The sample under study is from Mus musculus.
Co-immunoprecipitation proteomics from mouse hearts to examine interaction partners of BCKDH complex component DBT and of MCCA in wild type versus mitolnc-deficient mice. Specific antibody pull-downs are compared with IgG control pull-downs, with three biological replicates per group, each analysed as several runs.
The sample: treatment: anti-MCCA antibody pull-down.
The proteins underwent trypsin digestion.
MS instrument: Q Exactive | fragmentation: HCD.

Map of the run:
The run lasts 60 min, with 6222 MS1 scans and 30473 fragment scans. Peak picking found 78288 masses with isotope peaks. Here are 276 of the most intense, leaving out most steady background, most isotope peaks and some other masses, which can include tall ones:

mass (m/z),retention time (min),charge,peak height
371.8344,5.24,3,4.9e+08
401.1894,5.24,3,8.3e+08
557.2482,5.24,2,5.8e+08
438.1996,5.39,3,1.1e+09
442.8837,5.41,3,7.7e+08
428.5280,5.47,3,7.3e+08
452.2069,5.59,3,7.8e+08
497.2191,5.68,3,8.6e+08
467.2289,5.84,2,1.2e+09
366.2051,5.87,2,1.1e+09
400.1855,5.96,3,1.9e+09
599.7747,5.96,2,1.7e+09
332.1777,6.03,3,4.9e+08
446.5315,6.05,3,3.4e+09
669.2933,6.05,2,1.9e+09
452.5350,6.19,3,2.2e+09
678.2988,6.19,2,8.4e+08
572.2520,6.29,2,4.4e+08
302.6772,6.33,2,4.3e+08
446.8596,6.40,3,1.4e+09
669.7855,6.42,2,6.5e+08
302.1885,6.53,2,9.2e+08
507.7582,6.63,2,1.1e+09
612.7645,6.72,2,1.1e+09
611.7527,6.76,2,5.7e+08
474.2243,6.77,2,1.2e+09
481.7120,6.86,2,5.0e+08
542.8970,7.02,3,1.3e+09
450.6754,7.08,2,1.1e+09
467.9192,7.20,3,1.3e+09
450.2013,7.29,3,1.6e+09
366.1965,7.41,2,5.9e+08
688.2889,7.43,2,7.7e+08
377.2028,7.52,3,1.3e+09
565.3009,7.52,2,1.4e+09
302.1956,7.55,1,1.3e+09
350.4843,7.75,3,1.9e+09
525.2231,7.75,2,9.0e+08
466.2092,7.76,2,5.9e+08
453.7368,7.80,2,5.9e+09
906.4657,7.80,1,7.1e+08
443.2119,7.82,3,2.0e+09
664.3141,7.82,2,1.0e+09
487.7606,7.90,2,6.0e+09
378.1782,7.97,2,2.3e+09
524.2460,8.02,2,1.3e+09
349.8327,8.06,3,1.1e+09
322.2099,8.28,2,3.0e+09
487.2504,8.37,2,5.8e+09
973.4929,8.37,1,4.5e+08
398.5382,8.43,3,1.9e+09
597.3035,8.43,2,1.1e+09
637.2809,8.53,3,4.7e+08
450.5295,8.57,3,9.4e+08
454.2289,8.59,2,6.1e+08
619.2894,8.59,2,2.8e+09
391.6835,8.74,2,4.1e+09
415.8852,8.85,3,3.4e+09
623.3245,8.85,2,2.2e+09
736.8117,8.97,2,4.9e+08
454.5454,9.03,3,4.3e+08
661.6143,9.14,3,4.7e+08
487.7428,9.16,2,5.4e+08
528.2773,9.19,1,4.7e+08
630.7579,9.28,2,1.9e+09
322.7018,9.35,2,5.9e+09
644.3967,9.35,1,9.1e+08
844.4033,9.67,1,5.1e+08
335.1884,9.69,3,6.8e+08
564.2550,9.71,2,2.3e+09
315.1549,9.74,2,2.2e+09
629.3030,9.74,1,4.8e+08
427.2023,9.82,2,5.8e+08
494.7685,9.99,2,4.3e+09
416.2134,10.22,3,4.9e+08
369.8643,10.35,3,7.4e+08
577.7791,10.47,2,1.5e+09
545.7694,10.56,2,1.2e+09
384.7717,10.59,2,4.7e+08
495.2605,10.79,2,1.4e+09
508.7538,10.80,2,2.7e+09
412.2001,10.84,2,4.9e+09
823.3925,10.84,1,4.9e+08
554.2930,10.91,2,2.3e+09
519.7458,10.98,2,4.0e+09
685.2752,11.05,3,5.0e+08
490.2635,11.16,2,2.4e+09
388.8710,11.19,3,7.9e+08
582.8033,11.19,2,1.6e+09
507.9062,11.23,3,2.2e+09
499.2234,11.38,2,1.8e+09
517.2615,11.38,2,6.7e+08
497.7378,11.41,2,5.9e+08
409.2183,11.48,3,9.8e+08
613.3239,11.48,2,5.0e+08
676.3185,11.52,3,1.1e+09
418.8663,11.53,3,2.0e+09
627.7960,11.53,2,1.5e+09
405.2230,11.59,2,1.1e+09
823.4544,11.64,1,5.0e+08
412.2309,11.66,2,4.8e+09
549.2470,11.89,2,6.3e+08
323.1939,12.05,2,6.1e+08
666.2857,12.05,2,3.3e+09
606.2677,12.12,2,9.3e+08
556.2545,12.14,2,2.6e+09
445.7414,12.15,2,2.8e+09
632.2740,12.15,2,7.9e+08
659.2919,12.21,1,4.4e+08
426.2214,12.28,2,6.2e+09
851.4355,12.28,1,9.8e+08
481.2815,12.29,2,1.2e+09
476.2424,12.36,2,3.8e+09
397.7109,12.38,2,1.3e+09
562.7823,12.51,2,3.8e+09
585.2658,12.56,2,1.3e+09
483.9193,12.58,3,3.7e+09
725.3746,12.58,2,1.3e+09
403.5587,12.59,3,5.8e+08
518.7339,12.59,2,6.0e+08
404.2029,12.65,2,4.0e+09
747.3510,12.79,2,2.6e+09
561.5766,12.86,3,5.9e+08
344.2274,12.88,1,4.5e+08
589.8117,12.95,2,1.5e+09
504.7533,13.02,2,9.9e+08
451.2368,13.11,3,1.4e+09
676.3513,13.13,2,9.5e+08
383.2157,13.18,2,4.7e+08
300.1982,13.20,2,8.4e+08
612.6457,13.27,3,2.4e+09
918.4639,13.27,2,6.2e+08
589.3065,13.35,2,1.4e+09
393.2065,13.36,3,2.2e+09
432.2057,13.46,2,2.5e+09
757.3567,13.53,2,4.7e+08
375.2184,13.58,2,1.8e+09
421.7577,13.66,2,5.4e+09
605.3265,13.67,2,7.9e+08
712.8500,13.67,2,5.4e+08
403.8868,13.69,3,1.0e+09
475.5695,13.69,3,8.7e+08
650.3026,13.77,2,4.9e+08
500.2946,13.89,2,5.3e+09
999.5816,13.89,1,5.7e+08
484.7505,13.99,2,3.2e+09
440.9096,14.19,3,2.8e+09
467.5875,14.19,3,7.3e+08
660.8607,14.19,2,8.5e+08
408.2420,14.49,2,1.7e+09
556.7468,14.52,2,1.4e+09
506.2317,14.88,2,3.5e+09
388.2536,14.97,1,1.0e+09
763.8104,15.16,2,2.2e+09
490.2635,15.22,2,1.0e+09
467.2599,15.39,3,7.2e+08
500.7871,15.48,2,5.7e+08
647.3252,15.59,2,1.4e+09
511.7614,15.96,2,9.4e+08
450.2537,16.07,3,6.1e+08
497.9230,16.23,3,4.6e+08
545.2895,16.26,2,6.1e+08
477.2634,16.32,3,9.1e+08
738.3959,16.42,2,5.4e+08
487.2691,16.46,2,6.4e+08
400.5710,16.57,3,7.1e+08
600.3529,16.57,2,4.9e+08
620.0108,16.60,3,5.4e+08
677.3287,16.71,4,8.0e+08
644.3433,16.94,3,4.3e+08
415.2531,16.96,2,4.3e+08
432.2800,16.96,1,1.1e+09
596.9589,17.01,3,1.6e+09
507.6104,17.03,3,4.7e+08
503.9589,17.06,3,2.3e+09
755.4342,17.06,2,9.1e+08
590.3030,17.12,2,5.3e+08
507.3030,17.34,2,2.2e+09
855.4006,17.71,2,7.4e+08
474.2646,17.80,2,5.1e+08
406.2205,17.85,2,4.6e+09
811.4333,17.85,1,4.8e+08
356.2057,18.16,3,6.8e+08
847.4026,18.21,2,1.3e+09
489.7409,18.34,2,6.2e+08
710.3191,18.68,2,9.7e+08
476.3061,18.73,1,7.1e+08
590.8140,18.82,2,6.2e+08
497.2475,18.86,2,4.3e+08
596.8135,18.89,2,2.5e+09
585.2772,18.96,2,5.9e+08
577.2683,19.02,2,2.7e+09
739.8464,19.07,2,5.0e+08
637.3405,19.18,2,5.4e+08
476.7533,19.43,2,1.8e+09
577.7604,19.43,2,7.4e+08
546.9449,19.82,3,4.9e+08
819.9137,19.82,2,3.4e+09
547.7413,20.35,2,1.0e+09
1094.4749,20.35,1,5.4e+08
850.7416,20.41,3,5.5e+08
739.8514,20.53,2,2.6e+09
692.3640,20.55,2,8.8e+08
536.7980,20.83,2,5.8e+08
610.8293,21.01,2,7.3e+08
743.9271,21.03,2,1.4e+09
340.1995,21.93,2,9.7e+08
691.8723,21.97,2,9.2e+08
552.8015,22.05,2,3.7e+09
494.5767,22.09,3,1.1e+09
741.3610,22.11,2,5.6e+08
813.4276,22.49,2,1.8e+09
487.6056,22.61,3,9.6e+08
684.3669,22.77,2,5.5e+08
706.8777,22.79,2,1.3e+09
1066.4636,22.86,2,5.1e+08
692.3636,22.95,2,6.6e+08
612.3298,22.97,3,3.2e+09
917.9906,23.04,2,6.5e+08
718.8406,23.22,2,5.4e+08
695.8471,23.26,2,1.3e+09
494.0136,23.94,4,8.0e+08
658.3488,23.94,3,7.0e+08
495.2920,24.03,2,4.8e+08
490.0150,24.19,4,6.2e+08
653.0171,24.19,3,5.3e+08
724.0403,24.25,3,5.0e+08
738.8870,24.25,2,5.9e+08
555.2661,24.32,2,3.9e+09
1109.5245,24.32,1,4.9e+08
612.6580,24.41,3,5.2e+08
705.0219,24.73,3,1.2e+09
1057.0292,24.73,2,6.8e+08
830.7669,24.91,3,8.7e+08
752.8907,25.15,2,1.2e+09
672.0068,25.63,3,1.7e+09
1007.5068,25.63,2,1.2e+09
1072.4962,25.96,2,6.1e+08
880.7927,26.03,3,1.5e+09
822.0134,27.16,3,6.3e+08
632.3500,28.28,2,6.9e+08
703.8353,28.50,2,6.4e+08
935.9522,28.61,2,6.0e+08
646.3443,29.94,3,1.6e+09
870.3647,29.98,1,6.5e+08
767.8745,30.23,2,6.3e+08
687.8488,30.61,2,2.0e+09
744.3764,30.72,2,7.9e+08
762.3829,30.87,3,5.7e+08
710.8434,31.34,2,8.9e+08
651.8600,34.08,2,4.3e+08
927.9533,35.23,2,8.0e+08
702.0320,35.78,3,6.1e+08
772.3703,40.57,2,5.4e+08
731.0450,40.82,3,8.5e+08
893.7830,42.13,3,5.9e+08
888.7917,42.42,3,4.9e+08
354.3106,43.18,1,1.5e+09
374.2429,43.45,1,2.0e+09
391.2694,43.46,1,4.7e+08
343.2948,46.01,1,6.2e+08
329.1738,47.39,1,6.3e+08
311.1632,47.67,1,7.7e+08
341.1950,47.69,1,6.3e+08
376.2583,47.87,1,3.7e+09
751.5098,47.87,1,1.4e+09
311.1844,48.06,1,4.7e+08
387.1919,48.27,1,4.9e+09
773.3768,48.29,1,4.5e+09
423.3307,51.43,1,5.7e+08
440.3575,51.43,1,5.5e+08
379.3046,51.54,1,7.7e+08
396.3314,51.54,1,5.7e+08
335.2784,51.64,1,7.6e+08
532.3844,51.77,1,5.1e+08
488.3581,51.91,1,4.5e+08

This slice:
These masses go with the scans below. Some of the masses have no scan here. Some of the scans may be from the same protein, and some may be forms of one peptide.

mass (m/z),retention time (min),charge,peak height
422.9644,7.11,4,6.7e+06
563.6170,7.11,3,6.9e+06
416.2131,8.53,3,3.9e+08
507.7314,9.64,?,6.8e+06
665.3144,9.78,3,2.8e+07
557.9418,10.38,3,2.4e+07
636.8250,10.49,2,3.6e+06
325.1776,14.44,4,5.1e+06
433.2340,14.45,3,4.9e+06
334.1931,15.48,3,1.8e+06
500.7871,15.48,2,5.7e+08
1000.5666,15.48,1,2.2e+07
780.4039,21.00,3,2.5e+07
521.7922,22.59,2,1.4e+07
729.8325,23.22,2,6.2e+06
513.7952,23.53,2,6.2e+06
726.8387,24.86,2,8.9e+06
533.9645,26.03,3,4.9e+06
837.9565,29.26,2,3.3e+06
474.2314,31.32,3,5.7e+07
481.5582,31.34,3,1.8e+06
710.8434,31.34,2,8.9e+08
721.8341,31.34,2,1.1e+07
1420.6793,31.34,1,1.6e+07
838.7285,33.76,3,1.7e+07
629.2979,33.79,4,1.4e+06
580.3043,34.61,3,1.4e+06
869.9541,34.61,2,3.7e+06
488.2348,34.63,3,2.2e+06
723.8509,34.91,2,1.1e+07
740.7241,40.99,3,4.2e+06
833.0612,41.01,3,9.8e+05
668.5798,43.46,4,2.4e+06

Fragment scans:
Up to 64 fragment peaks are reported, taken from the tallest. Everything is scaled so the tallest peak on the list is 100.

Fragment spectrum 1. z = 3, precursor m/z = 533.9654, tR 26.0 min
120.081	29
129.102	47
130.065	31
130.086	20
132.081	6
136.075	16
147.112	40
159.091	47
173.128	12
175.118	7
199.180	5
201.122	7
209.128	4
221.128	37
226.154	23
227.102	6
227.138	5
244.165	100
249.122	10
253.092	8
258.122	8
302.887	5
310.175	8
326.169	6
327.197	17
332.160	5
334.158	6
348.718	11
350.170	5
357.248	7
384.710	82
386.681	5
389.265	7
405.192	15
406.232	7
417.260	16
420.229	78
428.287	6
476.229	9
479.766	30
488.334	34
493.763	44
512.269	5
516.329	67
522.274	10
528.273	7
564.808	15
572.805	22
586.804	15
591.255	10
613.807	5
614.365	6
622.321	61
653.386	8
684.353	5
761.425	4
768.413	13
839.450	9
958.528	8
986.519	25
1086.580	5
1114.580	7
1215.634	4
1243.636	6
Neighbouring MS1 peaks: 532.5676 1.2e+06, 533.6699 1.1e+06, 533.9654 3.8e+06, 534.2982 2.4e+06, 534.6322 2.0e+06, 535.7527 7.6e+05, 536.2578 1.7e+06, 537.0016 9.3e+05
Proposed peptide: RFLVHDAFWALPK (confidence 0.99)
Annotated peaks: y1 +K = 147.112, y2 +P = 244.165, y3 +L = 357.248, y4 +A = 428.287, y5 +W = 614.365, y6 +F = 761.425, b3 +RFL = 417.260, b4 +V = 516.329, b5 +H = 653.386, b5++ = 327.197, b6 +D = 768.413, b6++ = 384.710, b7 +A = 839.450, b7++ = 420.229, b8 +F = 986.519, b8++ = 493.763, b9++ +W = 586.804, b10 +A = 1243.636, b10++ = 622.321, y1-H2O = 129.102, y1-NH3 = 130.086, y2-H2O = 226.154, y2-NH3 = 227.138, b10-NH3++ = 613.807, a3 = 389.265, a4 = 488.334, a8 = 958.528, a10 = 1215.634, int HD = 253.092, int WA = 258.122, int AFW = 405.192, int AFWA = 476.229, F immonium = 120.081, W immonium = 159.091

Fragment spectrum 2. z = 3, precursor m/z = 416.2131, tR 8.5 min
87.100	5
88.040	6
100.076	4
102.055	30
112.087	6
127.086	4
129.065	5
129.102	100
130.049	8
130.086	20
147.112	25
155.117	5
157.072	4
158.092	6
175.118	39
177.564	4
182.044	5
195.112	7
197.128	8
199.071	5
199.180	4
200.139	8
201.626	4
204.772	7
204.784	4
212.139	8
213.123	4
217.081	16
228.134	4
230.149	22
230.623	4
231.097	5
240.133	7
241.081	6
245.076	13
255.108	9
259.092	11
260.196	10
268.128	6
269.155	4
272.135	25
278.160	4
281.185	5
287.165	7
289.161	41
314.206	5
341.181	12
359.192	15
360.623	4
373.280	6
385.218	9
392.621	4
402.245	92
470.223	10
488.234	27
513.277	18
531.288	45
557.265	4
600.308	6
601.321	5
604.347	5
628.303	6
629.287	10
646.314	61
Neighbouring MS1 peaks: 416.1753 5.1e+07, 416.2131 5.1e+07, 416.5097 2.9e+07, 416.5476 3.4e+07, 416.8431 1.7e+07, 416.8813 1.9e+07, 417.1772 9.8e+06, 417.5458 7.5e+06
Proposed peptide: VGETTIDELNR (confidence 0.50) or VGETTIDLENR (confidence 0.20)
Two adjacent residues could be the other way round.
Annotated peaks for the leading candidate: y1 +R = 175.118, y2 +N = 289.161, y3 +L = 402.245, y3++ = 201.626, y4 +E = 531.288, y5 +D = 646.314, b5 = 488.234, b6 +I = 601.321, y1-NH3 = 158.092, y2-NH3 = 272.135, y3-NH3 = 385.218, y4-H2O = 513.277, y5-H2O = 628.303, y5-NH3 = 629.287, b3-H2O = 268.128, b5-H2O = 470.223, a2 = 129.102, int LN-CO = 200.139, int DE-CO = 217.081, int LN = 228.134, int ET = 231.097, int DE = 245.076, D immonium = 88.040, E immonium = 102.055, R-NH3 immonium = 112.087

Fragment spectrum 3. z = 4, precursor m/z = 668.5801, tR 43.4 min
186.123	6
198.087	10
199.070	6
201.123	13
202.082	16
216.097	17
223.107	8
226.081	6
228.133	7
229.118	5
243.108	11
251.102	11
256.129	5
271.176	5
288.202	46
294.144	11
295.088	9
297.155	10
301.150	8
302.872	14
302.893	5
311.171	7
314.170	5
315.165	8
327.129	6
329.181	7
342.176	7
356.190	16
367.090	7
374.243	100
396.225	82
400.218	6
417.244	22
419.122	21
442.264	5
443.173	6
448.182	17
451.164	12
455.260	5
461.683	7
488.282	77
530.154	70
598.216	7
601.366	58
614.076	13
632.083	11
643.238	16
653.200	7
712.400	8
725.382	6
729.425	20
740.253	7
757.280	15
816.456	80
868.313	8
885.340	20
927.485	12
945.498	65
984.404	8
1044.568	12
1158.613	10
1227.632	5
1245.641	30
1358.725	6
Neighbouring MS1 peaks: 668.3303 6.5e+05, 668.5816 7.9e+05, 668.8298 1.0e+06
Proposed peptide: YSSQLGQMQC[+57.0215]LITNVESQLAEIR via the M+3 peak (confidence 0.90)
Annotated peaks: y2 +IR = 288.202, y3 +E = 417.244, y4 +A = 488.282, y5 +L = 601.366, y6 +Q = 729.425, y7 +S = 816.456, y8 +E = 945.498, y9 +V = 1044.568, y10 +N = 1158.613, b2 +YS = 251.102, y2-NH3 = 271.176, y3-NH3 = 400.218, y6-NH3 = 712.400, y8-H2O = 927.485, b4-H2O = 448.182, a2 = 223.107, int SQ-H2O = 198.087, int VE-CO = 201.123, int SQ = 216.097, int VE = 229.118, int TNV-H2O = 297.155, int SQL-H2O = 311.171, int LAE = 314.170, int TNV = 315.165, int SQL = 329.181, int LITN = 442.264

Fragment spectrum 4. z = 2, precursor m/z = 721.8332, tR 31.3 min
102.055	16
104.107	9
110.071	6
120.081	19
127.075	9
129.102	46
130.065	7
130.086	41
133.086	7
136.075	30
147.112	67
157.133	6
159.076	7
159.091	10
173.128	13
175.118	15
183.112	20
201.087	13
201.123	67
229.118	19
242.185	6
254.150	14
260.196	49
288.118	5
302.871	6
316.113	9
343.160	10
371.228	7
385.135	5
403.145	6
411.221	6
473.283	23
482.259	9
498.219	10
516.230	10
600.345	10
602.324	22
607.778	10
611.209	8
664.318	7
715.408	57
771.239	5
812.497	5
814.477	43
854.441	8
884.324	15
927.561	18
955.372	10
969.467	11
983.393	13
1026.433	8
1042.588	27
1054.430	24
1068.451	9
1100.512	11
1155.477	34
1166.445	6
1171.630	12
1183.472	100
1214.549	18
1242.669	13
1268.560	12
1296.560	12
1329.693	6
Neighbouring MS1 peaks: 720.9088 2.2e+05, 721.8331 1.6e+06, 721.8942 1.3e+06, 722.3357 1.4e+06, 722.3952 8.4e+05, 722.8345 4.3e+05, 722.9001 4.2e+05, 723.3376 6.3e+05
Proposed peptide: DLNMDC[+57.0215]IVAEIK and a sodium ion in place of a proton (+21.982 Da), position not fixed by the fragments (confidence 0.90)
Annotated peaks: y1 +K = 147.112, y2 +I = 260.196, y8 = 969.467, y9 +M = 1100.512, y10 +N = 1214.549, y10++ = 607.778, y11++ +L = 664.318, b2 +DL = 229.118, b3 +N = 343.160, b5 +MD[+21.9819] = 611.209, b6 +C[+57.0215] = 771.239, b7 +I = 884.324, b8 +V = 983.393, b9 +A = 1054.430, b10 +E = 1183.472, b11 +I = 1296.560, y1-H2O = 129.102, y1-NH3 = 130.086, y2-H2O = 242.185, y3-H2O = 371.228, b10-NH3 = 1166.445, a2 = 201.123, a9 = 1026.433, a10 = 1155.477, a11 = 1268.560, int AE = 201.087, E immonium = 102.055

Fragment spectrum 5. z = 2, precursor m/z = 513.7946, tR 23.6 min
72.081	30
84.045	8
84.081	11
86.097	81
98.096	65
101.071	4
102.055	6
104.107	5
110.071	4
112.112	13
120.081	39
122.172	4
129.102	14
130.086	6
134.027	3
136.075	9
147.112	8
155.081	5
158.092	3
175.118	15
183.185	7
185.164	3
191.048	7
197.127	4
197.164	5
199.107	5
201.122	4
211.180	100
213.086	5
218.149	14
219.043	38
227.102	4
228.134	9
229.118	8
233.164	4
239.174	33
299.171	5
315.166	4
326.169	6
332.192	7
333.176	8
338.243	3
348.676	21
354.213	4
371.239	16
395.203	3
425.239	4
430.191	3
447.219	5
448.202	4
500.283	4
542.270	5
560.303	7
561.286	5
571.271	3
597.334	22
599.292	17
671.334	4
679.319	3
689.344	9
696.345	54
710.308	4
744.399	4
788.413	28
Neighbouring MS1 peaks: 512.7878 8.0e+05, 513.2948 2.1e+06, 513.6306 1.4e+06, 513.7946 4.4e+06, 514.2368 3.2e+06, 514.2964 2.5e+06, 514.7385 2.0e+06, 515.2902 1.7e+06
Proposed peptide: [+26.0157]-LVVEIDNAK (confidence 0.90)
Annotated peaks: y1 +K = 147.112, y2 +A = 218.149, y3 +N = 332.192, y4 +D = 447.219, y5 +I = 560.303, y6 +E = 689.344, y7 +V = 788.413, b2 +[+26.0157]-LV = 239.174, b3 +V = 338.243, y1-H2O = 129.102, y1-NH3 = 130.086, y2-NH3 = 201.122, y3-NH3 = 315.166, y4-NH3 = 430.191, y6-H2O = 671.334, a1 = 112.112, a2 = 211.180, int VE = 229.118, V immonium = 72.081, E-H2O immonium = 84.045, K-NH3 immonium = 84.081, L/I immonium = 86.097, E immonium = 102.055

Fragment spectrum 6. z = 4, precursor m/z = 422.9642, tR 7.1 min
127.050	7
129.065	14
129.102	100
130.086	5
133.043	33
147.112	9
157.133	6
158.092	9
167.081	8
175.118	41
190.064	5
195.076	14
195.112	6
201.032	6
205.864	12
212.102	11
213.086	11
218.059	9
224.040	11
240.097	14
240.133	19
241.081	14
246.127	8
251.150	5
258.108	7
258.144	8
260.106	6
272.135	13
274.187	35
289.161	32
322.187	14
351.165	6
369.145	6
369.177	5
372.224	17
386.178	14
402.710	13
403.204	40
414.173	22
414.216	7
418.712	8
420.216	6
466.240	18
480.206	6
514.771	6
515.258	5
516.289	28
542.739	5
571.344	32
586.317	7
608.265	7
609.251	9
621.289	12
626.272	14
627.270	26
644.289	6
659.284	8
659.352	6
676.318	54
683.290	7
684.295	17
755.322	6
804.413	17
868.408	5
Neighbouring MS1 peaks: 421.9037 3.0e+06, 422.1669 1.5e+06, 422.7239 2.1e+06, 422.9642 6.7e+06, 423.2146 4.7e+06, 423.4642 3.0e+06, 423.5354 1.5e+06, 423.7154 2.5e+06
Proposed peptide: QEEKEQIKC[+57.0215]LNNR (confidence 0.99)
Annotated peaks: y1 +R = 175.118, y2 +N = 289.161, y3 +N = 403.204, y4 +L = 516.289, y5 +C[+57.0215] = 676.318, y6 +K = 804.413, y6++ = 402.710, b2 +QE = 258.108, b5 +EKE = 644.289, y1-NH3 = 158.092, y2-NH3 = 272.135, y3-NH3 = 386.178, y8-NH3++ = 514.771, b2-H2O = 240.097, b2-NH3 = 241.081, b5-H2O = 626.272, b6-NH3 = 755.322, b7-NH3 = 868.408, p-NH3++++ = 418.712, int EK-H2O = 240.133, int EK = 258.144, C(cam) immonium = 133.043

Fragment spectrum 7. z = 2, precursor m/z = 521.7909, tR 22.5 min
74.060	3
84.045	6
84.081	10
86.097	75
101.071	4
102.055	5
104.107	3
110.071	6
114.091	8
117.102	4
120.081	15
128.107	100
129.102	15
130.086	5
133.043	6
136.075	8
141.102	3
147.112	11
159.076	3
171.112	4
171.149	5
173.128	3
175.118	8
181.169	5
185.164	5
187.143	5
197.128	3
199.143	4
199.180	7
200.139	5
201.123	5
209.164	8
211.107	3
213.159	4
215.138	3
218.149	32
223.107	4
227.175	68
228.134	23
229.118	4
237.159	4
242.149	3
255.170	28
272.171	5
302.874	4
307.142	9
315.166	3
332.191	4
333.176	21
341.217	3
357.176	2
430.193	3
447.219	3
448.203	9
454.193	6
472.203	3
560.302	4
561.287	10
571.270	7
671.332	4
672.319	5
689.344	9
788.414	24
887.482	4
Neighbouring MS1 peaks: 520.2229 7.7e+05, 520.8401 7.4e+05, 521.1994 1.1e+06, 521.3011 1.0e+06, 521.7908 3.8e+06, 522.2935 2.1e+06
Compared with scan 5, the neutral mass is about 15.99 Da heavier. Recurring here: scan 5's y1, y2, y3, y4, y5, y6 and y7. Shifted by that mass: that scan's b2 to 255.170.
Proposed peptide: [+42.0106]-LVVEIDNAK (confidence 0.90)
Annotated peaks: y1 +K = 147.112, y2 +A = 218.149, y3 +N = 332.191, y4 +D = 447.219, y5 +I = 560.302, y6 +E = 689.344, y7 +V = 788.414, y8 +V = 887.482, b2 +[+42.0106]-LV = 255.170, y1-H2O = 129.102, y1-NH3 = 130.086, y2-H2O = 200.139, y2-NH3 = 201.123, y3-NH3 = 315.166, y4-NH3 = 430.193, y6-H2O = 671.332, y6-NH3 = 672.319, b2-H2O = 237.159, a1 = 128.107, a2 = 227.175, int VV-CO = 171.149, int VV = 199.143, int VE-H2O = 211.107, int VE = 229.118, int EIDN = 472.203, E-H2O immonium = 84.045, K-NH3 immonium = 84.081, L/I immonium = 86.097, E immonium = 102.055

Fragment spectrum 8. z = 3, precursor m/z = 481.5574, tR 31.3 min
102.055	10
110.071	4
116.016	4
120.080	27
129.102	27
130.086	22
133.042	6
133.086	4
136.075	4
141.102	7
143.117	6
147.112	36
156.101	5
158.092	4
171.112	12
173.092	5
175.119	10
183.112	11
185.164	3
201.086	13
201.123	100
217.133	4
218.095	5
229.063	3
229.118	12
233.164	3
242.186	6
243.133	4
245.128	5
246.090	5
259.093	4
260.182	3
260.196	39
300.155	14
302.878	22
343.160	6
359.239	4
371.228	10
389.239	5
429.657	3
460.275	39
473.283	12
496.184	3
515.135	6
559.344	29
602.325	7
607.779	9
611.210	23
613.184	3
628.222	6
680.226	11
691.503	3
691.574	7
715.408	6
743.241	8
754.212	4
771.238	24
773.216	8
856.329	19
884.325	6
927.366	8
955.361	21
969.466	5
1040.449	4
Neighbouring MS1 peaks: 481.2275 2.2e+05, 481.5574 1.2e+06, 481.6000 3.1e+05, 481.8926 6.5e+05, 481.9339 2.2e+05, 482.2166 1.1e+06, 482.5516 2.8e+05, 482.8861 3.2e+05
The same neutral mass as scan 4, in a different charge state and at about the same time. Recurring here: scan 4's b3, b5, b6, b7, y1, y2, y8 and y10++.
Proposed peptide: DLNMDC[+57.0215]IVAEIK + a sodium ion in place of a proton (+21.982 Da) (site open) (confidence 0.90)
Annotated peaks: y1 +K = 147.112, y2 +I = 260.196, y3 +E = 389.239, y4 +A = 460.275, y5 +V = 559.344, y8 +D[+21.9819]C[+57.0215]I = 969.466, y10++ +NM = 607.779, b2 +DL = 229.118, b3 +N = 343.160, b5 +MD[+21.9819] = 611.210, b6 +C[+57.0215] = 771.238, b7 +I = 884.325, y1-H2O = 129.102, y1-NH3 = 130.086, y2-H2O = 242.186, y3-H2O = 371.228, b6-NH3 = 754.212, a2 = 201.123, a6 = 743.241, a7 = 856.329, int VA-CO = 143.117, int VA = 171.112, int AE-CO = 173.092, int AE = 201.086, int NM-CO = 218.095, int EI = 243.133, int NM = 246.090, int VAE = 300.155, int LNMD[+21.9819] = 496.184, E immonium = 102.055, C(cam) immonium = 133.042

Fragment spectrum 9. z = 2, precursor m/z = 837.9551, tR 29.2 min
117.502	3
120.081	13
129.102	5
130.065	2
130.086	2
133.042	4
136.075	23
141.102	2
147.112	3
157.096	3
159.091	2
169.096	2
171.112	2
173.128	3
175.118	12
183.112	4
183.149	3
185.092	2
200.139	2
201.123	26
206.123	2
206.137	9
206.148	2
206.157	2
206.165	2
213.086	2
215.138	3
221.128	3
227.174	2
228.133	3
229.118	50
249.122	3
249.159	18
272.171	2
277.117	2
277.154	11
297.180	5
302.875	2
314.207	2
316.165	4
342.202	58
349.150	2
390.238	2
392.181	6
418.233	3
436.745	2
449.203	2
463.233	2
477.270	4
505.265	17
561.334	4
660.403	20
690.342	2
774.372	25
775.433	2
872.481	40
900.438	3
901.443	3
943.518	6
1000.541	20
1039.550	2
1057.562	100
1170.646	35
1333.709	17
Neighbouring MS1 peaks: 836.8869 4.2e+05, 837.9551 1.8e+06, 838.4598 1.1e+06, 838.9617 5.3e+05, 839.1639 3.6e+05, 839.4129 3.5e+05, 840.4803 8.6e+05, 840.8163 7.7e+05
Proposed peptide: DIIYIGGAPDVATLTR (confidence 0.99)
Annotated peaks: y1 +R = 175.118, y5 = 561.334, y6 +V = 660.403, y7 +D = 775.433, y8 +P = 872.481, y8++ = 436.745, y9 +A = 943.518, y10 +G = 1000.541, y11 +G = 1057.562, y12 +I = 1170.646, y13 +Y = 1333.709, b2 +DI = 229.118, b3 +I = 342.202, b4 +Y = 505.265, y11-H2O = 1039.550, a2 = 201.123, a3 = 314.207, a4 = 477.270, int AP-CO = 141.102, int AP = 169.096, int IG = 171.112, int PD-CO = 185.092, int PD = 213.086, int TL = 215.138, int II = 227.174, int IGG = 228.133, int IY-CO = 249.159, int IY = 277.154, int IIY = 390.238, Y immonium = 136.075

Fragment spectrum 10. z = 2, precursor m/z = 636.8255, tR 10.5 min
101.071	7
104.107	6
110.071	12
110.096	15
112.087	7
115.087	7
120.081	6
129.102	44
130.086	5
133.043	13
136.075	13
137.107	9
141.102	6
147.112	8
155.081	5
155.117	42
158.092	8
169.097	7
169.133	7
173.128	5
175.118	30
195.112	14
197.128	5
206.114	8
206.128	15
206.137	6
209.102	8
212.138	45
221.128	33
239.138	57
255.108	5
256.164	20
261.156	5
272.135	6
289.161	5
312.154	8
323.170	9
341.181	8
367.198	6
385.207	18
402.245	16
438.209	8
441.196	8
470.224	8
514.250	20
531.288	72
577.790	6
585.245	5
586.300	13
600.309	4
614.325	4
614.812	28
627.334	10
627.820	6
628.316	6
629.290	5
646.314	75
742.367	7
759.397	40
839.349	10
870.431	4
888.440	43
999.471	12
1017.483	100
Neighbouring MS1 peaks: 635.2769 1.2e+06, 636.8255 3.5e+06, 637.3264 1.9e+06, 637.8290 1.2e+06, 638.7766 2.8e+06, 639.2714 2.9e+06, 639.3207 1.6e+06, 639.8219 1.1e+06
Proposed peptide: [+26.0157]-VGETTIDLENR (confidence 0.85)
Annotated peaks: y1 +R = 175.118, y2 +N = 289.161, y4 +LE = 531.288, y5 +D = 646.314, y6 +I = 759.397, b3 +[+26.0157]-VGE = 312.154, b5 +TT = 514.250, b6 +I = 627.334, b7 +D = 742.367, y1-NH3 = 158.092, y2-NH3 = 272.135, y5-NH3 = 629.290, a2 = 155.117, p-H2O++ = 627.820, p-NH3++ = 628.316, R-NH3 immonium = 112.087

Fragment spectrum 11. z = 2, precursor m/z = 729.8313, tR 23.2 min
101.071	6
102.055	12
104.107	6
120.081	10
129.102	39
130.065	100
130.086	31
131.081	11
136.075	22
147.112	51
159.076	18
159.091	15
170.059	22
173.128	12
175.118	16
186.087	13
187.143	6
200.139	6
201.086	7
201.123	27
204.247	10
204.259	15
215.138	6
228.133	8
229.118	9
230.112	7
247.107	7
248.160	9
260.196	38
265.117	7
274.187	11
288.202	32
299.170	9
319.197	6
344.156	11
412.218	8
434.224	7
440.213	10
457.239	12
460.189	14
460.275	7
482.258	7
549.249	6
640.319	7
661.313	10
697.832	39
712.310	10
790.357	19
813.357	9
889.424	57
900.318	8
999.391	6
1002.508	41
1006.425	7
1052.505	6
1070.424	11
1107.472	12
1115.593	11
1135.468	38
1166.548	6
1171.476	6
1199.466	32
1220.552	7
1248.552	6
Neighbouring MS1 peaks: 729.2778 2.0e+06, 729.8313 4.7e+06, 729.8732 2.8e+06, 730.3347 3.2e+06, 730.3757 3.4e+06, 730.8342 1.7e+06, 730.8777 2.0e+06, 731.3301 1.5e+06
Compared with scan 4, the neutral mass is about 16.00 Da heavier. Recurring here: scan 4's b2, y1 and y2. Shifted by that mass: scan 4's b7 to 900.318, b8 to 999.391, b9 to 1070.424, b10 to 1199.466.
Proposed peptide: DLNM[+15.9949]DC[+57.0215]IVAEIK with a sodium ion in place of a proton (+21.982 Da) (unlocalised) (confidence 0.90)
Annotated peaks: y1 +K = 147.112, y2 +I = 260.196, y4 +AE = 460.275, b2 +DL = 229.118, b7 = 900.318, b8 +V = 999.391, b9 +A = 1070.424, b10 +E = 1199.466, y1-H2O = 129.102, y1-NH3 = 130.086, y9-CH4SO = 1052.505, y10-CH4SO = 1166.548, b9-CH4SO = 1006.425, b10-CH4SO = 1135.468, b11-CH4SO = 1248.552, a2 = 201.123, a10 = 1171.476, p-CH4SO++ = 697.832, E immonium = 102.055

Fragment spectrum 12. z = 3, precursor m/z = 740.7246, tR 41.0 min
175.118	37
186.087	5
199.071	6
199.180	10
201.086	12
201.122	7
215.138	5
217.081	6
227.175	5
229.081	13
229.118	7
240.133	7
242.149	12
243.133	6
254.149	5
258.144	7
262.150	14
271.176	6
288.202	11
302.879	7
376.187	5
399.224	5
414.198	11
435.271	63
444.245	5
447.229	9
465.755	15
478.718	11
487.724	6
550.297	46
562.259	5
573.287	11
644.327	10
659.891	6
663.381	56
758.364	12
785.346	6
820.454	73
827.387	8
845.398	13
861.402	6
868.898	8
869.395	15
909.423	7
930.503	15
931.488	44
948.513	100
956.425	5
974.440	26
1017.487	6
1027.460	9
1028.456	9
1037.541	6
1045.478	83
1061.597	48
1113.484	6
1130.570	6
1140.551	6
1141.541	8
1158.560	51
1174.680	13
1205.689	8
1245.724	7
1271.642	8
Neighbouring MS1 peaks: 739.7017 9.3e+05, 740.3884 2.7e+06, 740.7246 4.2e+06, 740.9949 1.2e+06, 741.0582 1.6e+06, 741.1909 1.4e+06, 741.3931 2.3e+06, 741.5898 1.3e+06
Proposed peptide: no confident match

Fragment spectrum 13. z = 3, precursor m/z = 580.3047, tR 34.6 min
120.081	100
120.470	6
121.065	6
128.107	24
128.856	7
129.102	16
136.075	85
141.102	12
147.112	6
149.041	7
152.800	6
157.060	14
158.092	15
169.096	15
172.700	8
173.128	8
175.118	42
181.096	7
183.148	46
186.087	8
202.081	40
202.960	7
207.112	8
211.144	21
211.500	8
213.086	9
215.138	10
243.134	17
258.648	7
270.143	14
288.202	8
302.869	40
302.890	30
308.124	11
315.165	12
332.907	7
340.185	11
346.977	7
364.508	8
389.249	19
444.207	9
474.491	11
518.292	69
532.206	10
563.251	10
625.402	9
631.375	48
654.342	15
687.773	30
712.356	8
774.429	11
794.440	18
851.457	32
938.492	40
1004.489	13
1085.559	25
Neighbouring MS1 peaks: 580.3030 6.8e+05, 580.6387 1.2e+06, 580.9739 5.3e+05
Proposed peptide: SNLEPLFSGYIETLR (confidence 0.99)
Annotated peaks: y1 +R = 175.118, y2 +L = 288.202, y3 +T = 389.249, y4 +E = 518.292, y5 +I = 631.375, y6 +Y = 794.440, y7 +G = 851.457, y8 +S = 938.492, y9 +F = 1085.559, b2 +SN = 202.081, b3 +L = 315.165, b4 +E = 444.207, b6 +PL = 654.342, y1-NH3 = 158.092, int PL-CO = 183.148, int PL = 211.144, int TL = 215.138, int LE = 243.134, int SGY = 308.124, int LEP = 340.185, F immonium = 120.081, Y immonium = 136.075

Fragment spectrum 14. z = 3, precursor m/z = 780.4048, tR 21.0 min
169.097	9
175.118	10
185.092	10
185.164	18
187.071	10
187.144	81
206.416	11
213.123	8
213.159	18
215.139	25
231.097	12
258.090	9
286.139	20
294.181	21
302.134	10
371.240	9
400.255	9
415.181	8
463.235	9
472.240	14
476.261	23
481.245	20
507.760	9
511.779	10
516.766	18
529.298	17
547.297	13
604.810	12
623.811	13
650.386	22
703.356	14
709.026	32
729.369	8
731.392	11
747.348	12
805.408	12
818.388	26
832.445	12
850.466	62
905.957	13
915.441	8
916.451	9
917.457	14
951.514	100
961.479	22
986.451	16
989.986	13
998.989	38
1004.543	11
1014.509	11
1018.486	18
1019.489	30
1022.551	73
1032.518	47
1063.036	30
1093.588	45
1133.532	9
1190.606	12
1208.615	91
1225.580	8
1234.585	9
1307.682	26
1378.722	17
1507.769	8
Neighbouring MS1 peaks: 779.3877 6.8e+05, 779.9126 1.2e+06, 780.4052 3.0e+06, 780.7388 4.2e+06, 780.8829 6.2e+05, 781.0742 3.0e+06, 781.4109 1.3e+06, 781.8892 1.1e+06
Proposed peptide: TLKWETTTEAVDAATAEKVFK (confidence 0.40)
Annotated peaks: y2 +FK = 294.181, y5 +EKV = 650.386, y13 = 1378.722, y17++ = 905.957, y18++ +W = 998.989, y19++ +K = 1063.036, y19+++ = 709.026, b2 +TL = 215.139, b8++ = 481.245, y14-H2O++ = 731.392, y18-H2O++ = 989.986, b8-H2O++ = 472.240, b19-H2O++ = 1014.509, a2 = 187.144, int AVD = 286.139, int TEA = 302.134, int EAVD = 415.181

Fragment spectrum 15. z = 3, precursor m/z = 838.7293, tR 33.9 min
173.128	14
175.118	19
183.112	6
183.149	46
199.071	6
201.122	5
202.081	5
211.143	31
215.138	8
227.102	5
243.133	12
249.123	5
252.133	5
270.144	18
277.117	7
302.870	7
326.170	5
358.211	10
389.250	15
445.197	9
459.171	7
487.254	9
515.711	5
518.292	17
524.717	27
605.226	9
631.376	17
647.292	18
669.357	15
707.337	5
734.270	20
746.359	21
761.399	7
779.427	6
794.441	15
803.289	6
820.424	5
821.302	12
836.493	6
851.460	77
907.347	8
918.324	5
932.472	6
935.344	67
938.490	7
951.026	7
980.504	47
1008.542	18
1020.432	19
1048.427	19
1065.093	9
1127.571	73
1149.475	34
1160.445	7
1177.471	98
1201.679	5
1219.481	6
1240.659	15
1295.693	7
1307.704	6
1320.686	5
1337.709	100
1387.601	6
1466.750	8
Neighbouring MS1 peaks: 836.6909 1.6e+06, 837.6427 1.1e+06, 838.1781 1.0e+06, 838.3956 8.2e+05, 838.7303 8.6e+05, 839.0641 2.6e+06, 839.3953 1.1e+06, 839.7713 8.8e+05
Proposed peptide: RQC[+57.0215]C[+57.0215]ESNLEPLFEGYIETLR (confidence 0.99)
Annotated peaks: y1 +R = 175.118, y3 +TL = 389.250, y4 +E = 518.292, y5 +I = 631.376, y6 +Y = 794.441, y7 +G = 851.460, y8 +E = 980.504, y9 +F = 1127.571, y10 +L = 1240.659, y11 +P = 1337.709, y11++ = 669.357, y12 +E = 1466.750, b3 +RQC[+57.0215] = 445.197, b4 +C[+57.0215] = 605.226, b5 +E = 734.270, b6 +S = 821.302, b7 +N = 935.344, b8 +L = 1048.427, b8++ = 524.717, b9 +E = 1177.471, b11 +PL = 1387.601, y11-NH3 = 1320.686, b6-H2O = 803.289, b7-NH3 = 918.324, b7-H2O++ = 459.171, b8-H2O++ = 515.711, b9-NH3 = 1160.445, a7 = 907.347, a8 = 1020.432, a9 = 1149.475, int PL-CO = 183.149, int SN = 202.081, int PL = 211.143, int TL = 215.138, int EP = 227.102, int LE = 243.133, int FE-CO = 249.123, int FE = 277.117, int PLF = 358.211, int EPLF = 487.254, int PLFEGY = 707.337

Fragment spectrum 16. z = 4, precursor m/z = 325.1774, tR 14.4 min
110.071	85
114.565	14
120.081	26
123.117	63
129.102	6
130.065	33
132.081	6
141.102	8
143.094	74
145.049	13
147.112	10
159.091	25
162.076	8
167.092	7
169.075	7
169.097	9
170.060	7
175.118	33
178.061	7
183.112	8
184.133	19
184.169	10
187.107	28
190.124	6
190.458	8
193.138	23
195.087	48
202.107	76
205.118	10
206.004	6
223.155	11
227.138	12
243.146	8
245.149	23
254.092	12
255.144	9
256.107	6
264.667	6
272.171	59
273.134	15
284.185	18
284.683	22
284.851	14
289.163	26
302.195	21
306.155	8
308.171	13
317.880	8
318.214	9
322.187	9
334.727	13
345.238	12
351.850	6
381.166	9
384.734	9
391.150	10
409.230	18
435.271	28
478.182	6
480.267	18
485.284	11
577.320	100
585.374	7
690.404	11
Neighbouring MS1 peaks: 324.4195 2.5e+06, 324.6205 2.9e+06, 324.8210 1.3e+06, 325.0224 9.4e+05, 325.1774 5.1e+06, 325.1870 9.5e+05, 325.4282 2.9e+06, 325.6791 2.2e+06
Proposed peptide: LNWGHIPAHPR (confidence 0.99)
Annotated peaks: y1 +R = 175.118, y2 +P = 272.171, y3 +H = 409.230, y3++ = 205.118, y4 +A = 480.267, y5 +P = 577.320, y5++ = 289.163, y6 +I = 690.404, y2-NH3 = 255.144, int PAH = 306.155, int GHI = 308.171, int WGH = 381.166, H immonium = 110.071, W immonium = 159.091

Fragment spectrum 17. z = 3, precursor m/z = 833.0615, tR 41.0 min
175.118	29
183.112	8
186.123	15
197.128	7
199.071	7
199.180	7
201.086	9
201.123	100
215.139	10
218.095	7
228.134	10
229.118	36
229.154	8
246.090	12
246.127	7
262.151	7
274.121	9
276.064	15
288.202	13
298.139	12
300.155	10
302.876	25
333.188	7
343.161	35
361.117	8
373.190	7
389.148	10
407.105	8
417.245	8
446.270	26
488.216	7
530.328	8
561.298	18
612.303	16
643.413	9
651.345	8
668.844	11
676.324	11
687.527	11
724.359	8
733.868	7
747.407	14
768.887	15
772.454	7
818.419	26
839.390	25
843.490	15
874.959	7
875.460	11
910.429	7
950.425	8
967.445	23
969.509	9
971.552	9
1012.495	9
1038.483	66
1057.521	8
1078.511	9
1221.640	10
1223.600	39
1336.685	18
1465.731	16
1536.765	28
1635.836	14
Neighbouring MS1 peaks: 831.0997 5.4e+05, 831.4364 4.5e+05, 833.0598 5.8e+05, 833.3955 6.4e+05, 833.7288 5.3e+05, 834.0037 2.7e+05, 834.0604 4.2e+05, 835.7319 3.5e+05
Proposed peptide: DLNMDC[+57.0215]IVAEIK[+57.0215]AQYDDIASR (confidence 0.90)
Annotated peaks: y1 +R = 175.118, y2 +S = 262.151, y3 +A = 333.188, y4 +I = 446.270, y5 +D = 561.298, y6 +D = 676.324, y7 +Y = 839.390, y8 +Q = 967.445, y9 +A = 1038.483, y10 +K[+57.0215] = 1223.600, y10++ = 612.303, y11 +I = 1336.685, y11++ = 668.844, y12 +E = 1465.731, y13 +A = 1536.765, y13++ = 768.887, y14 +V = 1635.836, y14++ = 818.419, y15++ +I = 874.959, y17++ +DC[+57.0215] = 1012.495, b2 +DL = 229.118, b3 +N = 343.161, y8-NH3 = 950.425, y12-H2O++ = 724.359, a2 = 201.123, int AE = 201.086, int NM-CO = 218.095, int LN = 228.134, int NM = 246.090, int C[+57.0215]I-CO = 246.127, int C[+57.0215]I = 274.121, int DC[+57.0215] = 276.064, int VAE = 300.155, int NMD = 361.117, int C[+57.0215]IV = 373.190, int DC[+57.0215]I = 389.148, int MDC[+57.0215] = 407.105, int DC[+57.0215]IV = 488.216, y15++ M+1 = 875.460

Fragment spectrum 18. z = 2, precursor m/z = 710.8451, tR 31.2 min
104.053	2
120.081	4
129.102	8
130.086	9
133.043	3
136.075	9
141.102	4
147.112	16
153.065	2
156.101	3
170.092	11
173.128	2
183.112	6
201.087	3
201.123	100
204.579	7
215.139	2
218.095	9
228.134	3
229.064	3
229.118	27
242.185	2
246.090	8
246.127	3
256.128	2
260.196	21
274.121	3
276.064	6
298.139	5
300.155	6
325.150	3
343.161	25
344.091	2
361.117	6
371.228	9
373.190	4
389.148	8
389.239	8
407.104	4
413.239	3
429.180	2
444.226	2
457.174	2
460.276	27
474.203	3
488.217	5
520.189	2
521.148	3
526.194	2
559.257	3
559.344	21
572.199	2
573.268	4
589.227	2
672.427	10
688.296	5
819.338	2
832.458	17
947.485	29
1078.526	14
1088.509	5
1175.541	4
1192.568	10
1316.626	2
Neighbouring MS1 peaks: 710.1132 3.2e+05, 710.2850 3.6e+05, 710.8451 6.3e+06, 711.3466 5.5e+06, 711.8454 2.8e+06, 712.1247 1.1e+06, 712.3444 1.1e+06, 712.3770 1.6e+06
Compared with scan 8, the neutral mass is about 21.97 Da lighter. Recurring here: scan 8's b2, b3, y1, y2, y3, y4 and y5. Moved by the same mass: scan 8's b5 to 589.227, y8 to 947.485.
Proposed peptide: DLNMDC[+57.0215]IVAEIK (confidence 0.99)
Annotated peaks: y1 +K = 147.112, y2 +I = 260.196, y3 +E = 389.239, y4 +A = 460.276, y5 +V = 559.344, y6 +I = 672.427, y7 +C[+57.0215] = 832.458, y8 +D = 947.485, y9 +M = 1078.526, y10 +N = 1192.568, b2 +DL = 229.118, b3 +N = 343.161, b4 +M = 474.203, b5 +D = 589.227, y1-H2O = 129.102, y1-NH3 = 130.086, y2-H2O = 242.185, y3-H2O = 371.228, y10-NH3 = 1175.541, b3-H2O = 325.150, b4-NH3 = 457.174, b5-NH3 = 572.199, a2 = 201.123, int AE = 201.087, int NM-CO = 218.095, int LN = 228.134, int NM = 246.090, int C[+57.0215]I-CO = 246.127, int C[+57.0215]I = 274.121, int DC[+57.0215] = 276.064, int VAE = 300.155, int NMD = 361.117, int C[+57.0215]IV = 373.190, int DC[+57.0215]I = 389.148, int MDC[+57.0215] = 407.104, int IVAE = 413.239, int C[+57.0215]IVA = 444.226, int DC[+57.0215]IV = 488.217, int MDC[+57.0215]I = 520.189, int NMDC[+57.0215] = 521.148, M immonium = 104.053, C(cam) immonium = 133.043

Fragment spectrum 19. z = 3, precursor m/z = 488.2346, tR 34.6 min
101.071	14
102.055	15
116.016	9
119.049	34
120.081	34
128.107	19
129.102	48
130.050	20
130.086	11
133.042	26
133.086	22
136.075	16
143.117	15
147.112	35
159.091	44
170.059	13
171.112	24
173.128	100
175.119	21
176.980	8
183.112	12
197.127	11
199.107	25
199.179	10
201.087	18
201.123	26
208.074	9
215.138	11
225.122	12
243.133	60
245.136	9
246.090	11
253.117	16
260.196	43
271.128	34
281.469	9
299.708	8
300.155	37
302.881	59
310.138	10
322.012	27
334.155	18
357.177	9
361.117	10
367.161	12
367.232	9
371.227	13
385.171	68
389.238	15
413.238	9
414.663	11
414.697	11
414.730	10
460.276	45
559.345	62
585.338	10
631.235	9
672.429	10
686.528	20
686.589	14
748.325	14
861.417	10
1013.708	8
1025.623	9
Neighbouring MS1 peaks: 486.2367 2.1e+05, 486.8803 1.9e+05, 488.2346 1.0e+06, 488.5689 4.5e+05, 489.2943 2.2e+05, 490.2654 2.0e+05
Relative to scan 18, the neutral mass is about 42.01 Da heavier. Shared peaks include scan 18's y1, y2, y3, y4, y5 and y6. Shifted by that mass: scan 18's b2 to 271.128, b3 to 385.171, b5 to 631.235.
Proposed peptide: [+42.0106]-DLNMDC[+57.0215]IVAEIK (confidence 0.80)
Annotated peaks: y1 +K = 147.112, y2 +I = 260.196, y3 +E = 389.238, y4 +A = 460.276, y5 +V = 559.345, y6 +I = 672.429, b2 +[+42.0106]-DL = 271.128, b3 +N = 385.171, b5 +MD = 631.235, y1-H2O = 129.102, y1-NH3 = 130.086, y3-H2O = 371.227, b2-H2O = 253.117, b3-H2O = 367.161, a1 = 130.050, a2 = 243.133, a3 = 357.177, int VAE = 300.155, int NMD = 361.117, int IVAE = 413.238, E immonium = 102.055, C(cam) immonium = 133.042

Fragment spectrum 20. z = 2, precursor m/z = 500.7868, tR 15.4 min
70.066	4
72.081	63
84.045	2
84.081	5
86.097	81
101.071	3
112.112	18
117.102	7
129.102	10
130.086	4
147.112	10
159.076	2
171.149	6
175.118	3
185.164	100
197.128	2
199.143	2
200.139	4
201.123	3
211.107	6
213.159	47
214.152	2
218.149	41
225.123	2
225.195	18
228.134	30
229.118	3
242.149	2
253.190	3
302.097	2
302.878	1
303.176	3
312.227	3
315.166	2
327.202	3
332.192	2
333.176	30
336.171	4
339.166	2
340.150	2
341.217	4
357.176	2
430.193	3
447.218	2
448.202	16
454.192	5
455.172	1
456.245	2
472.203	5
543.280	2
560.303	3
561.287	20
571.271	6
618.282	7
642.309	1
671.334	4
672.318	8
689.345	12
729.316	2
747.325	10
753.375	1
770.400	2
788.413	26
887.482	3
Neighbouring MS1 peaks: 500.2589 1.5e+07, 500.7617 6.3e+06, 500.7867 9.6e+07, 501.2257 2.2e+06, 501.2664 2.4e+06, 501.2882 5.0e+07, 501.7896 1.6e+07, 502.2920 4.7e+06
Compared with scan 5, the neutral mass is about 26.02 Da lighter. The peaks in common include that scan's y1, y2, y3, y4, y5, y6 and y7. Moved by the same mass: that scan's b2 to 213.159, b3 to 312.227.
Proposed peptide: LVVEIDNAK (confidence 0.99)
Annotated peaks: y1 +K = 147.112, y2 +A = 218.149, y3 +N = 332.192, y4 +D = 447.218, y5 +I = 560.303, y6 +E = 689.345, y7 +V = 788.413, y8 +V = 887.482, b2 +LV = 213.159, b3 +V = 312.227, y1-H2O = 129.102, y1-NH3 = 130.086, y2-H2O = 200.139, y2-NH3 = 201.123, y3-NH3 = 315.166, y4-NH3 = 430.193, y5-NH3 = 543.280, y6-H2O = 671.334, y6-NH3 = 672.318, y6-H2O++ = 336.171, y7-H2O = 770.400, a2 = 185.164, int VV-CO = 171.149, int VV = 199.143, int VE-H2O = 211.107, int VE = 229.118, int EIDN = 472.203, V immonium = 72.081, E-H2O immonium = 84.045, K-NH3 immonium = 84.081, L/I immonium = 86.097

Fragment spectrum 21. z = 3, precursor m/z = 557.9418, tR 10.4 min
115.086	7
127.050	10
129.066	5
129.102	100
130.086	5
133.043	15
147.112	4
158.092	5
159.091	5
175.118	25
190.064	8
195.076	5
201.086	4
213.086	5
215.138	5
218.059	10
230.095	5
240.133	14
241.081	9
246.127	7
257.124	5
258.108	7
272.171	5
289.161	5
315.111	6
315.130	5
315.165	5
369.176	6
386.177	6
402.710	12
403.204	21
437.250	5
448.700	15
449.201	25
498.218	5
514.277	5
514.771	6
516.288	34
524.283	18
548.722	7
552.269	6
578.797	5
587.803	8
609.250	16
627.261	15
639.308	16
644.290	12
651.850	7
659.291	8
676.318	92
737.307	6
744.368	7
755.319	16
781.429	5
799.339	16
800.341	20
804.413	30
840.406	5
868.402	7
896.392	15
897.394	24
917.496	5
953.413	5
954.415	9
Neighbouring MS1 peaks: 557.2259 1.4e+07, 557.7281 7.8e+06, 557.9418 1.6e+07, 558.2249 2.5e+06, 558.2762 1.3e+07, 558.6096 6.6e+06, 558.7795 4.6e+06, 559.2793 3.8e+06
Relative to scan 6, this peptide measures about 17.02 Da lighter. Shared peaks include that scan's y1, y2, y3, y4, y5, y6 and y6++. Shifted by that mass: that scan's b2 to 241.081, b5 to 627.261.
Proposed peptide: [-17.0265]-QEEKEQIKC[+57.0215]LNNR (confidence 0.99)
Annotated peaks: y1 +R = 175.118, y2 +N = 289.161, y3 +N = 403.204, y4 +L = 516.288, y5 +C[+57.0215] = 676.318, y6 +K = 804.413, y6++ = 402.710, y7 +I = 917.496, y9++ +EQ = 587.803, y10++ +K = 651.850, b2 +[-17.0265]-QE = 241.081, b4 +EK = 498.218, b5 +E = 627.261, b6 +Q = 755.319, b7 +I = 868.402, y1-NH3 = 158.092, y3-NH3 = 386.177, y5-NH3 = 659.291, y8-NH3++ = 514.771, y9-H2O++ = 578.797, b5-H2O = 609.250, b6-H2O = 737.307, a2 = 213.086, a7 = 840.406, p-NH3+++ = 552.269, int EQ = 258.108, C(cam) immonium = 133.043

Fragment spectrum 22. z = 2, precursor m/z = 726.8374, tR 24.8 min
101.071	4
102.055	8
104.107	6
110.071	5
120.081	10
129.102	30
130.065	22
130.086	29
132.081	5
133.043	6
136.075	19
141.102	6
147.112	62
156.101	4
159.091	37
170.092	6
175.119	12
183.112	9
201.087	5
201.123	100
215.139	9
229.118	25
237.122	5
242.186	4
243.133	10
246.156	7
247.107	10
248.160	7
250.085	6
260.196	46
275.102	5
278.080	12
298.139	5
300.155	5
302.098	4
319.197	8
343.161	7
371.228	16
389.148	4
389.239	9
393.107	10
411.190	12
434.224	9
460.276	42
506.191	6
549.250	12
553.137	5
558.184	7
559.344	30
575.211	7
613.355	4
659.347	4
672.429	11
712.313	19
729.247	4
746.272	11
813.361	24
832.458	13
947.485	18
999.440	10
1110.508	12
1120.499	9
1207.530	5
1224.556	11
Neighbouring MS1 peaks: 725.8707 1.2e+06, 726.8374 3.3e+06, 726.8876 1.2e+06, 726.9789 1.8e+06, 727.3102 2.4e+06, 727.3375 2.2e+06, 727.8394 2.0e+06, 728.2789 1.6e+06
Against scan 18, the neutral mass is about 31.98 Da heavier. The peaks in common include that scan's y1, y2, y3, y4, y5, y6, y7 and y8. Shifted by that mass: scan 18's b4 to 506.191, y9 to 1110.508, y10 to 1224.556.
Proposed peptide: DLNM[+31.9898]DC[+57.0215]IVAEIK (confidence 0.90)
Annotated peaks: y1 +K = 147.112, y2 +I = 260.196, y3 +E = 389.239, y4 +A = 460.276, y5 +V = 559.344, y6 +I = 672.429, y7 +C[+57.0215] = 832.458, y8 +D = 947.485, y9 +M[+31.9898] = 1110.508, y10 +N = 1224.556, b2 +DL = 229.118, b3 +N = 343.161, b4 +M[+31.9898] = 506.191, y1-H2O = 129.102, y1-NH3 = 130.086, y2-H2O = 242.186, y3-H2O = 371.228, y10-NH3 = 1207.530, a2 = 201.123, int AE = 201.087, int EI-CO = 215.139, int EI = 243.133, int NM[+31.9898]-CO = 250.085, int NM[+31.9898] = 278.080, int VAE = 300.155, int DC[+57.0215]I = 389.148, int NM[+31.9898]D = 393.107, int NM[+31.9898]DC[+57.0215] = 553.137, E immonium = 102.055, C(cam) immonium = 133.043

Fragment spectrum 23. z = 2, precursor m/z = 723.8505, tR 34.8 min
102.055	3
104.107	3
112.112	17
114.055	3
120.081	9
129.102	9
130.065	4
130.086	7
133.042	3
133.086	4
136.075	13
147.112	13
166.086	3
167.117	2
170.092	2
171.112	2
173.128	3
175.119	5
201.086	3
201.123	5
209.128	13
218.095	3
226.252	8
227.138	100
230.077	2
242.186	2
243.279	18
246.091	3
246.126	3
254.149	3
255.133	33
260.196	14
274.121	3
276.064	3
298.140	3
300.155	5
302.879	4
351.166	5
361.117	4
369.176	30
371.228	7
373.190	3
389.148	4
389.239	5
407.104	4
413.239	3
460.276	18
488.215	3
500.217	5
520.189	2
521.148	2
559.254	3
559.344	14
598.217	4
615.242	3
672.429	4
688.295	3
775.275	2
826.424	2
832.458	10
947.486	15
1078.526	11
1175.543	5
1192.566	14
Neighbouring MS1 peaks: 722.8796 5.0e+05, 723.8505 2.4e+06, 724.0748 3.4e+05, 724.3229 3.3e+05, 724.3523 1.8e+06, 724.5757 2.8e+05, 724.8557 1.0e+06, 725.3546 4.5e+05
Against scan 18, this peptide measures about 26.01 Da heavier. The peaks in common include that scan's y3, y4, y5, y6, y7, y8, y9 and y10. Moved by the same mass: scan 18's b2 to 255.133, b3 to 369.176, b4 to 500.217, b5 to 615.242.
Proposed peptide: [+26.0157]-DLNMDC[+57.0215]IVAEIK (confidence 0.80)
Annotated peaks: y1 +K = 147.112, y2 +I = 260.196, y3 +E = 389.239, y4 +A = 460.276, y5 +V = 559.344, y6 +I = 672.429, y7 +C[+57.0215] = 832.458, y8 +D = 947.486, y9 +M = 1078.526, y10 +N = 1192.566, b2 +[+26.0157]-DL = 255.133, b3 +N = 369.176, b4 +M = 500.217, b5 +D = 615.242, b6 +C[+57.0215] = 775.275, y1-H2O = 129.102, y1-NH3 = 130.086, y2-H2O = 242.186, y3-H2O = 371.228, y10-NH3 = 1175.543, b3-H2O = 351.166, b5-NH3 = 598.217, a1 = 114.055, a2 = 227.138, int VA = 171.112, int AE = 201.086, int NM-CO = 218.095, int NM = 246.091, int C[+57.0215]I-CO = 246.126, int C[+57.0215]I = 274.121, int DC[+57.0215] = 276.064, int VAE = 300.155, int NMD = 361.117, int C[+57.0215]IV = 373.190, int DC[+57.0215]I = 389.148, int MDC[+57.0215] = 407.104, int IVAE = 413.239, int DC[+57.0215]IV = 488.215, int MDC[+57.0215]I = 520.189, int NMDC[+57.0215] = 521.148, E immonium = 102.055, C(cam) immonium = 133.042

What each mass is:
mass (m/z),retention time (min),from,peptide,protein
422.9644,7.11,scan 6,QEEKEQIKC[+57.0215]LNNR,-
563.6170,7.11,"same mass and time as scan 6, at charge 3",QEEKEQIKC[+57.0215]LNNR,-
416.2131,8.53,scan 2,VGETTIDELNR (uncertain),-
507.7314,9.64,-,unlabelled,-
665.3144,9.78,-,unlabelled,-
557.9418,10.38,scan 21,[-17.0265]-QEEKEQIKC[+57.0215]LNNR,-
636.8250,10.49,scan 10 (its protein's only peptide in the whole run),[+26.0157]-VGETTIDLENR,Myof (rests on one peptide)
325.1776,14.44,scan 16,LNWGHIPAHPR,Hspg2
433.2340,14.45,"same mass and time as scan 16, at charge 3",LNWGHIPAHPR,Hspg2
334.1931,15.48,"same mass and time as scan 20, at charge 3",LVVEIDNAK,-
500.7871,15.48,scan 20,LVVEIDNAK,-
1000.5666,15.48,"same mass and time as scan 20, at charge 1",LVVEIDNAK,-
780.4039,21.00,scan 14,TLKWETTTEAVDAATAEKVFK (only a guess),-
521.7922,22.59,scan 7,[+42.0106]-LVVEIDNAK,-
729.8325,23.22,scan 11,"DLNM[+15.9949]DC[+57.0215]IVAEIK and a sodium ion in place of a proton (+21.982 Da), position not fixed by the fragments",-
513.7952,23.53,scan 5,[+26.0157]-LVVEIDNAK,-
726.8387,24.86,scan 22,DLNM[+31.9898]DC[+57.0215]IVAEIK,-
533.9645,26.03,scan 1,RFLVHDAFWALPK,Hspg2
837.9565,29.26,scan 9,DIIYIGGAPDVATLTR,Hspg2
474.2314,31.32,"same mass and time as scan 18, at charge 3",DLNMDC[+57.0215]IVAEIK,-
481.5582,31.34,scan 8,"DLNMDC[+57.0215]IVAEIK, carrying a sodium ion in place of a proton (+21.982 Da) at an undetermined site",-
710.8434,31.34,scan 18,DLNMDC[+57.0215]IVAEIK,-
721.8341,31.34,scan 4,DLNMDC[+57.0215]IVAEIK with a sodium ion in place of a proton (+21.982 Da); the site is not settled,-
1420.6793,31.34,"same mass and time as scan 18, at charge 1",DLNMDC[+57.0215]IVAEIK,-
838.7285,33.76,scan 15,RQC[+57.0215]C[+57.0215]ESNLEPLFEGYIETLR,-
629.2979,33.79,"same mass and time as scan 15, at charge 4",RQC[+57.0215]C[+57.0215]ESNLEPLFEGYIETLR,-
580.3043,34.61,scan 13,SNLEPLFSGYIETLR,-
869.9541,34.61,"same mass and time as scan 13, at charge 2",SNLEPLFSGYIETLR,-
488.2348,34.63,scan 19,[+42.0106]-DLNMDC[+57.0215]IVAEIK (uncertain),-
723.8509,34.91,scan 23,[+26.0157]-DLNMDC[+57.0215]IVAEIK (uncertain),-
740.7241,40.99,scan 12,unlabelled,-
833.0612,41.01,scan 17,DLNMDC[+57.0215]IVAEIK[+57.0215]AQYDDIASR,-
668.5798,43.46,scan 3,YSSQLGQMQC[+57.0215]LITNVESQLAEIR via the M+3 peak,-

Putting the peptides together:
- Scans 1, 9 and 16: 3 peptides of Basement membrane-specific heparan sulfate proteoglycan core protein (Hspg2, Q05793). These scans cover residues 442-452, 588-600 and 3646-3661 of its 3707 residues.